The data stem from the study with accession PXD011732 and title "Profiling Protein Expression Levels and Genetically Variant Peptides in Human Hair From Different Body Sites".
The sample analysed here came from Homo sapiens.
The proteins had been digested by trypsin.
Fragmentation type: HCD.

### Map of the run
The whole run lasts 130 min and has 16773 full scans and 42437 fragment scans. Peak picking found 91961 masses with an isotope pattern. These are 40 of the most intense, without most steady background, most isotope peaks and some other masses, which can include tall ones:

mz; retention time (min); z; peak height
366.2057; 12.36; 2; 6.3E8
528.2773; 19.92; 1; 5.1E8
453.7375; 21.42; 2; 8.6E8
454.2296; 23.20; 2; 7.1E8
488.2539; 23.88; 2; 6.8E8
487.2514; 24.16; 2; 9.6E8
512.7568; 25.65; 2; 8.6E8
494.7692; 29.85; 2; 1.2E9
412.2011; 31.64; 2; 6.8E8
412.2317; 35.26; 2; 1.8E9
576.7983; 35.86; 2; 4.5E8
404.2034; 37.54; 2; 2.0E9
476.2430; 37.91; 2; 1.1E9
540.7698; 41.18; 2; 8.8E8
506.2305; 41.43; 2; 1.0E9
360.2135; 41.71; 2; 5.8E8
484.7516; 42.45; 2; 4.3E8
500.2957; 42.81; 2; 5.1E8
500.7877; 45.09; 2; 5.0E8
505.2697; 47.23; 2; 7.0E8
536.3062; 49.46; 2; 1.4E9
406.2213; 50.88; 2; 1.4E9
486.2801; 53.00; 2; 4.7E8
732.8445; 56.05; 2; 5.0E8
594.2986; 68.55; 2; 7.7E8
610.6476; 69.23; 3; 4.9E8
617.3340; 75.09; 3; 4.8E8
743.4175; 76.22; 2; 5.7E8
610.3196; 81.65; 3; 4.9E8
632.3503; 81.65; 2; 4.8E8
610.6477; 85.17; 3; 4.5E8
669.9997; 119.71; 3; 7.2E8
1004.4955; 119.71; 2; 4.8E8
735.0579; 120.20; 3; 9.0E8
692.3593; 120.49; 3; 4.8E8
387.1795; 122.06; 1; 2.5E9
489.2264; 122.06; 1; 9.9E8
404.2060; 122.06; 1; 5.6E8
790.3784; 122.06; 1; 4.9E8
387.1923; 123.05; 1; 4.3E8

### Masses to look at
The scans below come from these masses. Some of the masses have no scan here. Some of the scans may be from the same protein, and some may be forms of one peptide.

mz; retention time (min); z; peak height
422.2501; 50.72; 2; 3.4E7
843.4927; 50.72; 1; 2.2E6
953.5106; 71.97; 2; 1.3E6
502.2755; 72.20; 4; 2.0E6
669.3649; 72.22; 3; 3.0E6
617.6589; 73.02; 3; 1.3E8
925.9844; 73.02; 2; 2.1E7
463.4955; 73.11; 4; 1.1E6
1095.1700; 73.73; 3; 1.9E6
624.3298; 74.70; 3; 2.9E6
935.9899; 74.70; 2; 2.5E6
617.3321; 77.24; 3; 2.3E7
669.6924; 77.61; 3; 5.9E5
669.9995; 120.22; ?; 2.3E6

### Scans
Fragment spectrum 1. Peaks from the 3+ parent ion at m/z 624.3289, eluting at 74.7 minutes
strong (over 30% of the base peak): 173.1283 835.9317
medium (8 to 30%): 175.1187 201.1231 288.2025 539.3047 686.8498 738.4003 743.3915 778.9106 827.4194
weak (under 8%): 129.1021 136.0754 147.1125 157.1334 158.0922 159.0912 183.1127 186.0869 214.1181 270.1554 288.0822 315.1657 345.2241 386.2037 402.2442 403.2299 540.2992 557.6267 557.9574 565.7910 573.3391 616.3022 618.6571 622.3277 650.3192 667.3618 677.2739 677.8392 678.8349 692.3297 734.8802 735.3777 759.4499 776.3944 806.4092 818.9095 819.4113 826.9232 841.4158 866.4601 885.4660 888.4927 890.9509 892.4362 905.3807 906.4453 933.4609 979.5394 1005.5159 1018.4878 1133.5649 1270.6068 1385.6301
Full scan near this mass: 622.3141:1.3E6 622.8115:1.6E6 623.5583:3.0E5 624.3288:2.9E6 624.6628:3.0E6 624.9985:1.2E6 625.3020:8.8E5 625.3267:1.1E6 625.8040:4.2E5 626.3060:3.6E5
Interpretation: TVNALEIELQAQHNLR with a sodium ion in place of a proton (+21.982 Da); the site is not settled (prob. 0.90)
Source protein: Keratin, type I cuticular Ha3-II (KRT33B, Q14525) (or a close relative)
Ions assigned: 158.0922 y1-NH3+; 173.1283 a2+; 175.1187 y1+; 183.1127 b2-H2O+; 186.0869 internal-NA; 201.1231 b2+; 214.1181 internal-VN; 270.1554 y4++; 288.2025 y2+; 315.1657 b3+; 386.2037 b4+; 402.2442 y3+; 539.3047 y4+; 557.6267 y14+++; 557.9574 y14+++ 13C; 565.7910 y9++; 618.6571 p-NH3+++; 622.3277 y10++; 667.3618 y5+; 677.8392 y11-H2O++; 686.8498 y11++; 734.8802 y12-NH3++; 735.3777 b13++; 738.4003 y6+; 743.3915 y12++; 778.9106 y13++; 826.9232 y14-H2O++; 827.4194 y14-NH3++; 835.9317 y14++; 866.4601 y7+; 885.4660 y15++; 892.4362 b8+; 979.5394 y8+; 1005.5159 b9+

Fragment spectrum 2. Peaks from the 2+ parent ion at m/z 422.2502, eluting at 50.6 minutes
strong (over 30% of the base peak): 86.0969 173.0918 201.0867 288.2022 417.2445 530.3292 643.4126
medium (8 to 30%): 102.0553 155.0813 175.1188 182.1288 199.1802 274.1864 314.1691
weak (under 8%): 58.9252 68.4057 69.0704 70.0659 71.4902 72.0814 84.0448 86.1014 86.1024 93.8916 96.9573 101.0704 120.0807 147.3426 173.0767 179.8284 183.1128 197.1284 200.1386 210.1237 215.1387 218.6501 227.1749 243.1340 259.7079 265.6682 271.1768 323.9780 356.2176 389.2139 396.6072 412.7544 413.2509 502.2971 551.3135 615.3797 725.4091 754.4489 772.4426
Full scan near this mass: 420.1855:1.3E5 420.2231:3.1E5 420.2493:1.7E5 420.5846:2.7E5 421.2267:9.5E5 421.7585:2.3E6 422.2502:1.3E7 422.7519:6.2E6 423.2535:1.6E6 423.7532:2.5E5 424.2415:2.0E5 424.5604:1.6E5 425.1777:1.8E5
Interpretation: AEIIELR (prob. 0.95)
Source protein: Keratin, type I cuticular Ha3-II (KRT33B, Q14525) (or a close relative)
Ions assigned: 84.0448 imm(E-H2O); 86.0969 imm(L/I); 102.0553 imm(E); 173.0918 a2+; 175.1188 y1+; 199.1802 internal-II-CO; 201.0867 b2+; 215.1387 internal-EI-CO; 227.1749 internal-II; 243.1340 internal-EI; 265.6682 y4++; 271.1768 y2-NH3+; 288.2022 y2+; 314.1691 b3+; 356.2176 internal-EII; 417.2445 y3+; 530.3292 y4+; 643.4126 y5+; 754.4489 y6-H2O+

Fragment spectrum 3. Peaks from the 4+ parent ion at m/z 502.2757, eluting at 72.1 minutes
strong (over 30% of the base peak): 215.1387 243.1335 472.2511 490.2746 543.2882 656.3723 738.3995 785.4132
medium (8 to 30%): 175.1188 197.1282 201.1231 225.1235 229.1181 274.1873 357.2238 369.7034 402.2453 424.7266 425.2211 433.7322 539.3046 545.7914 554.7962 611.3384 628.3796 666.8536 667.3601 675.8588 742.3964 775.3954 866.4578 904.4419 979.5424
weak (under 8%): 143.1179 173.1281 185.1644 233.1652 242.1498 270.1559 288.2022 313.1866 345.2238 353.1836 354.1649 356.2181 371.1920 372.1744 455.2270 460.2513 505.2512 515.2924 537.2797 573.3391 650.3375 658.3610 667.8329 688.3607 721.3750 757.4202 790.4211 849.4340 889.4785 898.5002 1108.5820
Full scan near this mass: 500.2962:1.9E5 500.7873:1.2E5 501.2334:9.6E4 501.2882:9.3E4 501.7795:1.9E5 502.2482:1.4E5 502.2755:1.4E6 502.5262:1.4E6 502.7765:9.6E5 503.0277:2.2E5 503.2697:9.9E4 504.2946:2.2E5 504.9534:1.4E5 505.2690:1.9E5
Against scan 1, this peptide measures about 135.11 Da heavier. Recurring here: scan 1's y2+, y3+, y4+, y4++, y5+, y6+, y7+ and y8+.
Interpretation: RTVN[Deamidated]ALEIELQAQHNLR (prob. 0.99)
Source protein: Keratin, type I cuticular Ha3-II (KRT33B, Q14525) (or a close relative)
Ions assigned: 173.1281 internal-TV-CO; 175.1188 y1+; 201.1231 internal-TV; 215.1387 internal-LE-CO; 225.1235 internal-LE-H2O; 242.1498 internal-LQ; 243.1335 internal-LE; 270.1559 y4++; 288.2022 y2+; 313.1866 internal-LQA; 353.1836 internal-ELQ-H2O; 354.1649 internal-EIE-H2O; 356.2181 internal-LEI; 357.2238 b3+; 369.7034 y6++; 371.1920 internal-ELQ; 372.1744 internal-EIE; 402.2453 y3+; 425.2211 y7-NH3++; 433.7322 y7++; 455.2270 b4-NH3+; 472.2511 b4+; 490.2746 y8++; 515.2924 a5+; 539.3046 y4+; 543.2882 b5+; 545.7914 y9-H2O++; 554.7962 y9++; 611.3384 y10++; 628.3796 a6+; 650.3375 y5-NH3+; 656.3723 b6+; 666.8536 y11-H2O++; 667.3601 y5+; 675.8588 y11++; 721.3750 y6-NH3+; 738.3995 y6+; 757.4202 a7+; 785.4132 b7+; 849.4340 y7-NH3+; 866.4578 y7+; 898.5002 b8+; 979.5424 y8+; 1108.5820 y9+

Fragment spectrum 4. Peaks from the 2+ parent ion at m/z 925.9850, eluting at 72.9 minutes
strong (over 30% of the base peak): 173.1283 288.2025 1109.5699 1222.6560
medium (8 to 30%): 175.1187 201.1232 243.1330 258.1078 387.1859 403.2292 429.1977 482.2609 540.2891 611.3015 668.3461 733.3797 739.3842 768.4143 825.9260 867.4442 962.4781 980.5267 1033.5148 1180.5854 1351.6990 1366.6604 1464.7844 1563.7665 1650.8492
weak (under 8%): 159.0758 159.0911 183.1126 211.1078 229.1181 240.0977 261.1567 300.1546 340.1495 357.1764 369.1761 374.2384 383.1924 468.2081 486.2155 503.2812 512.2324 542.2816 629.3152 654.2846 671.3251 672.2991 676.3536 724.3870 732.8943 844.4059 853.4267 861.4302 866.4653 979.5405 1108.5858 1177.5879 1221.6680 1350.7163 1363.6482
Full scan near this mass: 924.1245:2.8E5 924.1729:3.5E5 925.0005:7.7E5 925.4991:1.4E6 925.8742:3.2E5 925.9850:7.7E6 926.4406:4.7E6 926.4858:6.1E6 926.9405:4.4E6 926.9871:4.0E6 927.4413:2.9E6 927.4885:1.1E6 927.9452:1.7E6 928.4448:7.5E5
Compared with scan 1, this peptide measures about 20.01 Da lighter. Recurring here: scan 1's b2+, y1+ and y2+. Moved by the same mass, divided by the ion's charge: scan 1's y14++ to 825.9260.
Interpretation: TVN[Deamidated]ALEIELQAQHN[Deamidated]LR (prob. 0.99)
Source protein: Keratin, type I cuticular Ha3-II (KRT33B, Q14525) (or a close relative)
Ions assigned: 173.1283 a2+; 175.1187 y1+; 183.1126 b2-H2O+; 201.1232 b2+; 229.1181 internal-N[Deamidated]L; 243.1330 internal-LE; 288.2025 y2+; 300.1546 internal-N[Deamidated]AL; 369.1761 b4-H2O+; 387.1859 b4+; 403.2292 y3+; 429.1977 internal-N[Deamidated]ALE; 482.2609 b5-H2O+; 540.2891 y4+; 611.3015 b6-H2O+; 629.3152 b6+; 668.3461 y5+; 676.3536 y11++; 724.3870 b7-H2O+; 732.8943 y12++; 739.3842 y6+; 768.4143 y13++; 825.9260 y14++; 853.4267 b8-H2O+; 867.4442 y7+; 980.5267 y8+; 1109.5699 y9+; 1222.6560 y10+; 1351.6990 y11+; 1464.7844 y12+; 1563.7665 b14+; 1650.8492 y14+

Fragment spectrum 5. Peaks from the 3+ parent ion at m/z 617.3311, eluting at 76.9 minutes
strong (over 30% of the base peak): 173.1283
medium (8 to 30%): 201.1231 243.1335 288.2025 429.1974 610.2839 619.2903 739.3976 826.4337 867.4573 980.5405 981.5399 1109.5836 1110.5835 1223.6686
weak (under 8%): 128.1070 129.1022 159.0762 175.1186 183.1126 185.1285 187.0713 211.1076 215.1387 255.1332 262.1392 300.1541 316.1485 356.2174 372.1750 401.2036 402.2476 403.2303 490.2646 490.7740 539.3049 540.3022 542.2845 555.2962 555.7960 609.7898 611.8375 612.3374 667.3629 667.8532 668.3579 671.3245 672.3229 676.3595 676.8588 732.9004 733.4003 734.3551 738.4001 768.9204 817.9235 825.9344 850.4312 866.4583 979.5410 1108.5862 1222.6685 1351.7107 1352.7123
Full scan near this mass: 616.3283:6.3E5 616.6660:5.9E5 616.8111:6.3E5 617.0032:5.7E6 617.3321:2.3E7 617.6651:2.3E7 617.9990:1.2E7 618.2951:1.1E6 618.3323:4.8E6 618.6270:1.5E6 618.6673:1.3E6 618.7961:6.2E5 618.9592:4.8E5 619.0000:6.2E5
Relative to scan 4, this peptide measures about 0.98 Da lighter. Shared peaks include scan 4's y6+, y7+, y8+, y9+, y10+, y11+, y11++ and y12++.
Interpretation: TVNALEIELQAQHN[Deamidated]LR (prob. 0.85) or TVNALEIELQAQ[Deamidated]HNLR (prob. 0.15)
Source protein: Keratin, type I cuticular Ha3-II (KRT33B, Q14525) (or a close relative)
Ions assigned (top candidate): 173.1283 a2+; 175.1186 y1+; 183.1126 b2-H2O+; 201.1231 b2+; 262.1392 y4-NH3++; 288.2025 y2+; 403.2303 y3+; 490.7740 y8++; 540.3022 y4+; 555.2962 y9++; 555.7960 y9++ 13C; 611.8375 y10++; 612.3374 y10++ 13C; 667.3629 y11-H2O++; 667.8532 y11-NH3++; 668.3579 y5+; 676.3595 y11++; 732.9004 y12++; 739.3976 y6+; 850.4312 y7-NH3+; 866.4583 y15-NH3++; 867.4573 y7+; 980.5405 y8+; 981.5399 y8+ 13C; 1109.5836 y9+; 1110.5835 y9+ 13C; 1222.6685 y10+; 1223.6686 y10+ 13C; 1351.7107 y11+

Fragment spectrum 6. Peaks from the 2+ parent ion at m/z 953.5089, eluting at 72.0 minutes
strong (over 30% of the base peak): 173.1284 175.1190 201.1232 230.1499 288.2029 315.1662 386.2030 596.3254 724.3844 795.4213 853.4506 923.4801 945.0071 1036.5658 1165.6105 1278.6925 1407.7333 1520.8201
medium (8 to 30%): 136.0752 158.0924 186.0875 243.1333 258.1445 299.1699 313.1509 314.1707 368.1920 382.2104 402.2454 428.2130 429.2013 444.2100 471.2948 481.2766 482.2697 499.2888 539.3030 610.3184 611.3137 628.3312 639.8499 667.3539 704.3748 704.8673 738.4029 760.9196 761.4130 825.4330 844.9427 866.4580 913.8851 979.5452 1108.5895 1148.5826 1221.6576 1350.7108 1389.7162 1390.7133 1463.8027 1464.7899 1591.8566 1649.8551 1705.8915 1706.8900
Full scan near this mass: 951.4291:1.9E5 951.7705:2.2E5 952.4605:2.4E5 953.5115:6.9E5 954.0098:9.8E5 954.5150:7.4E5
Compared with scan 1, the neutral mass is about 35.04 Da heavier. The peaks in common include that scan's b2+, b3+, b4+, y1+, y2+ and y3+. Shifted by that mass, divided by the ion's charge: scan 1's y10++ to 639.8499, y11++ to 704.3748, y12++ to 760.9196, y14++ to 853.4506.
Interpretation: TVNALEIELQAQH[Carbamidomethyl]NLR (prob. 0.75) or other (prob. 0.25)
Source protein: Keratin, type I cuticular Ha3-II (KRT33B, Q14525) (or a close relative), if the peptide is right
Ions assigned: 158.0924 y1-NH3+; 173.1284 a2+; 175.1190 y1+; 186.0875 internal-NA; 201.1232 b2+; 243.1333 internal-LE; 288.2029 y2+; 299.1699 internal-NAL; 314.1707 internal-ALE; 315.1662 b3+; 368.1920 b4-H2O+; 386.2030 b4+; 402.2454 y3+; 428.2130 internal-NALE; 471.2948 a5+; 481.2766 b5-H2O+; 499.2888 b5+; 596.3254 y4+; 610.3184 b6-H2O+; 628.3312 b6+; 639.8499 y10++; 704.3748 y11++; 724.3844 y5+; 760.9196 y12++; 795.4213 y6+; 844.9427 y14-NH3++; 853.4506 y14++; 866.4580 b15++; 923.4801 y7+; 1036.5658 y8+; 1148.5826 y9-NH3+; 1165.6105 y9+; 1278.6925 y10+; 1389.7162 y11-H2O+; 1390.7133 y11-NH3+; 1407.7333 y11+; 1520.8201 y12+; 1591.8566 y13+; 1705.8915 y14+; 1706.8900 y14+ 13C

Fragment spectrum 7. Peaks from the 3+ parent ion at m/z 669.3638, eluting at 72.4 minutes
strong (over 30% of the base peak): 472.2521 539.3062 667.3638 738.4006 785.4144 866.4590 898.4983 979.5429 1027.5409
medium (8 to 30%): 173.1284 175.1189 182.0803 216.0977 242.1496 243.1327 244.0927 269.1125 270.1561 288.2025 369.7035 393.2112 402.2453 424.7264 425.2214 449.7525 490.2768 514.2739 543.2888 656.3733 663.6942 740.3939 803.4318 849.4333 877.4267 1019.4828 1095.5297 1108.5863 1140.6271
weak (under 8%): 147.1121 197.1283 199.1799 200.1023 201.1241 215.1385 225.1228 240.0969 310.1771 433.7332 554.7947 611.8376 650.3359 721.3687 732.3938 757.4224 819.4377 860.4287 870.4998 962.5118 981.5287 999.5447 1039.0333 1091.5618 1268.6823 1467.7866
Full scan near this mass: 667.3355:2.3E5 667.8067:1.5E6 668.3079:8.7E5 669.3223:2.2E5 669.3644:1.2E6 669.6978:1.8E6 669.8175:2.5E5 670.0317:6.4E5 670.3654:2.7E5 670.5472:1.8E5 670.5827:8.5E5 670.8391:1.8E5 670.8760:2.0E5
Same neutral mass as scan 3, in a different charge state and at about the same time. The peaks in common include that scan's y6+, y6++, y7+, y7++, y8+, y8++, y9+ and y9++.
Interpretation: RTVN[Deamidated]ALEIELQAQHNLR (prob. 0.95)
Source protein: Keratin, type I cuticular Ha3-II (KRT33B, Q14525) (or a close relative)
Ions assigned: 173.1284 internal-TV-CO; 175.1189 y1+; 200.1023 internal-QA; 201.1241 internal-TV; 215.1385 internal-LE-CO; 225.1228 internal-LE-H2O; 242.1496 internal-LQ; 243.1327 internal-LE; 270.1561 y4++; 288.2025 y2+; 369.7035 y6++; 393.2112 b7++; 402.2453 y3+; 425.2214 y7-NH3++; 433.7332 y7++; 449.7525 b8++; 472.2521 b4+; 490.2768 y8++; 514.2739 b9++; 539.3062 y4+; 543.2888 b5+; 554.7947 y9++; 650.3359 y5-NH3+; 656.3733 b6+; 663.6942 p-NH3+++; 667.3638 y5+; 721.3687 y6-NH3+; 738.4006 y6+; 757.4224 a7+; 785.4144 b7+; 849.4333 y7-NH3+; 866.4590 y7+; 870.4998 a8+; 898.4983 b8+; 962.5118 y8-NH3+; 979.5429 y8+; 999.5447 a9+; 1027.5409 b9+; 1091.5618 y9-NH3+; 1108.5863 y9+; 1140.6271 b10+; 1268.6823 b11+; 1467.7866 b13+

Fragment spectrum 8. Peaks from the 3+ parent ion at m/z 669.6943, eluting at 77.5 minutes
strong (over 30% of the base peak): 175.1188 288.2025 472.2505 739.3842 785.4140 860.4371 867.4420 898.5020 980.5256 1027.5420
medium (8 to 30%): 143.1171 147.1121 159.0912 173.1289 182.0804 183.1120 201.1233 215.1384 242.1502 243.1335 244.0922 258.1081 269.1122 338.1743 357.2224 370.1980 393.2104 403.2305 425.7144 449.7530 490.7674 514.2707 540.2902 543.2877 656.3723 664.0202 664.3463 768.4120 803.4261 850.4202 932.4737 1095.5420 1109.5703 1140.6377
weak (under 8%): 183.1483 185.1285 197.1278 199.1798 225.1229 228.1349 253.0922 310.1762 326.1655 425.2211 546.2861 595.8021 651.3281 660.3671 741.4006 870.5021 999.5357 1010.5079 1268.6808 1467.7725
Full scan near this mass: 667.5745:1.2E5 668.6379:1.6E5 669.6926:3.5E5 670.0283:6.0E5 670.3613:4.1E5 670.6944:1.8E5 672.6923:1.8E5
Relative to scan 3, this peptide measures about 0.99 Da heavier. Shared peaks include scan 3's b3+, b4+, b5+, b6+, b7+, b8+, y1+ and y2+. Shifted by that mass, divided by the ion's charge: scan 3's y3+ to 403.2305, y4+ to 540.2902, y6+ to 739.3842, y6++ to 370.1980, y7+ to 867.4420.
Interpretation: RTVN[Deamidated]ALEIELQAQHN[Deamidated]LR (prob. 0.99)
Source protein: Keratin, type I cuticular Ha3-II (KRT33B, Q14525) (or a close relative)
Ions assigned: 173.1289 internal-TV-CO; 175.1188 y1+; 183.1120 internal-TV-H2O; 185.1285 internal-AL; 201.1233 internal-TV; 215.1384 internal-LE-CO; 225.1229 internal-LE-H2O; 242.1502 internal-LQ; 243.1335 internal-LE; 253.0922 internal-HN[Deamidated]; 288.2025 y2+; 326.1655 y5-NH3++; 357.2224 b3+; 370.1980 y6++; 393.2104 b7++; 403.2305 y3+; 425.7144 y7-NH3++; 449.7530 b8++; 472.2505 b4+; 490.7674 y8++; 514.2707 b9++; 540.2902 y4+; 543.2877 b5+; 546.2861 y9-H2O++; 656.3723 b6+; 664.0202 p-NH3+++; 739.3842 y6+; 768.4120 y13++; 785.4140 b7+; 850.4202 y7-NH3+; 860.4371 b15++; 867.4420 y7+; 870.5021 a8+; 898.5020 b8+; 980.5256 y8+; 1010.5079 b9-NH3+; 1027.5420 b9+; 1109.5703 y9+; 1268.6808 b11+; 1467.7725 b13+

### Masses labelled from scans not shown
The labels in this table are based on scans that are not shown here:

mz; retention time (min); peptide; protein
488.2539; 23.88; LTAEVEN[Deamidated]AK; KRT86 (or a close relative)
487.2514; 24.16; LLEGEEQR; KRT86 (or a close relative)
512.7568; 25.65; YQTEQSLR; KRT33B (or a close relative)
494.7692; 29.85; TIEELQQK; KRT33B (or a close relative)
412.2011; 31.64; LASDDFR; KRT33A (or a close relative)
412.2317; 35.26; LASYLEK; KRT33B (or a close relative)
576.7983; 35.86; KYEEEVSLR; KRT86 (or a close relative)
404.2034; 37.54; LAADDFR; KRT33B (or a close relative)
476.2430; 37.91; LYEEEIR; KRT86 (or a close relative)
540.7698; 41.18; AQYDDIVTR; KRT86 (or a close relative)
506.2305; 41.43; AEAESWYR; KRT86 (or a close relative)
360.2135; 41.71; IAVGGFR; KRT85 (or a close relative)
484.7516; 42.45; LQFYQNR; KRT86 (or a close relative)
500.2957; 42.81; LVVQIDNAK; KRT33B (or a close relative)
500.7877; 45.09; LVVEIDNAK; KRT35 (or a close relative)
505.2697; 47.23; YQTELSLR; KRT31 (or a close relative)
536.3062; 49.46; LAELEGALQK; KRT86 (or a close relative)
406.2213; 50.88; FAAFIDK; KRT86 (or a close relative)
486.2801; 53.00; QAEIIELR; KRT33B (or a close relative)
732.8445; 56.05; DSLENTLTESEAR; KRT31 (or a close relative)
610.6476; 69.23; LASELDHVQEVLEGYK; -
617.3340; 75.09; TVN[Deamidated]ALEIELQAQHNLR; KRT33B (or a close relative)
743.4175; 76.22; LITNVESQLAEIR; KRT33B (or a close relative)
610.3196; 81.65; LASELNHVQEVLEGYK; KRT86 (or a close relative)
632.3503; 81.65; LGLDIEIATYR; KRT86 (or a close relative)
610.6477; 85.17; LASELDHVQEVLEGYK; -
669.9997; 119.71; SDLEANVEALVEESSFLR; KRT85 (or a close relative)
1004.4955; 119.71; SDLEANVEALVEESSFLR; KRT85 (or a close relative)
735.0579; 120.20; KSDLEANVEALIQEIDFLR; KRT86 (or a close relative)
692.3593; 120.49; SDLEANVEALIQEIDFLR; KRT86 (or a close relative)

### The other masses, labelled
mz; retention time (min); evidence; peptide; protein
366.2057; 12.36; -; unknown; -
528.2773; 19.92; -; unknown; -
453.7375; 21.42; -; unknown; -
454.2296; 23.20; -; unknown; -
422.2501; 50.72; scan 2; AEIIELR; KRT33B (or a close relative)
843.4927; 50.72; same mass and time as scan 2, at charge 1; AEIIELR; KRT33B (or a close relative)
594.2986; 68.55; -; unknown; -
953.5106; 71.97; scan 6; TVNALEIELQAQH[Carbamidomethyl]NLR (uncertain); KRT33B (or a close relative), if the peptide is right
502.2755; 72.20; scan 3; RTVN[Deamidated]ALEIELQAQHNLR; KRT33B (or a close relative)
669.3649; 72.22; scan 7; RTVN[Deamidated]ALEIELQAQHNLR; KRT33B (or a close relative)
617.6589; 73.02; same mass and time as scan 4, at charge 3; TVN[Deamidated]ALEIELQAQHN[Deamidated]LR; KRT33B (or a close relative)
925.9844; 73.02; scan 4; TVN[Deamidated]ALEIELQAQHN[Deamidated]LR; KRT33B (or a close relative)
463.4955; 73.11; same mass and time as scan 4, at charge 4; TVN[Deamidated]ALEIELQAQHN[Deamidated]LR; KRT33B (or a close relative)
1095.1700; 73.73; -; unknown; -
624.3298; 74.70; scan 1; TVNALEIELQAQHNLR + a sodium ion in place of a proton (+21.982 Da) (site open); KRT33B (or a close relative)
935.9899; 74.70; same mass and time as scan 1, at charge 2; TVNALEIELQAQHNLR and a sodium ion in place of a proton (+21.982 Da), position not fixed by the fragments; KRT33B (or a close relative)
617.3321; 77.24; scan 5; TVNALEIELQAQHN[Deamidated]LR (site uncertain); KRT33B (or a close relative)
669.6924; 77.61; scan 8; RTVN[Deamidated]ALEIELQAQHN[Deamidated]LR; KRT33B (or a close relative)
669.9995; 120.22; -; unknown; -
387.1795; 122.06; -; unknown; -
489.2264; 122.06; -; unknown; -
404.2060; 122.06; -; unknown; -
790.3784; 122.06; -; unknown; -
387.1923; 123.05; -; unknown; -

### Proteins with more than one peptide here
- Scans 1, 2, 3, 4, 5, 7 and 8: 3 peptides of Keratin, type I cuticular Ha3-II (KRT33B, Q14525). These scans cover residues 270-293 of its 404 residues. Each could also come from a close relative. Scan 6 may belong here too.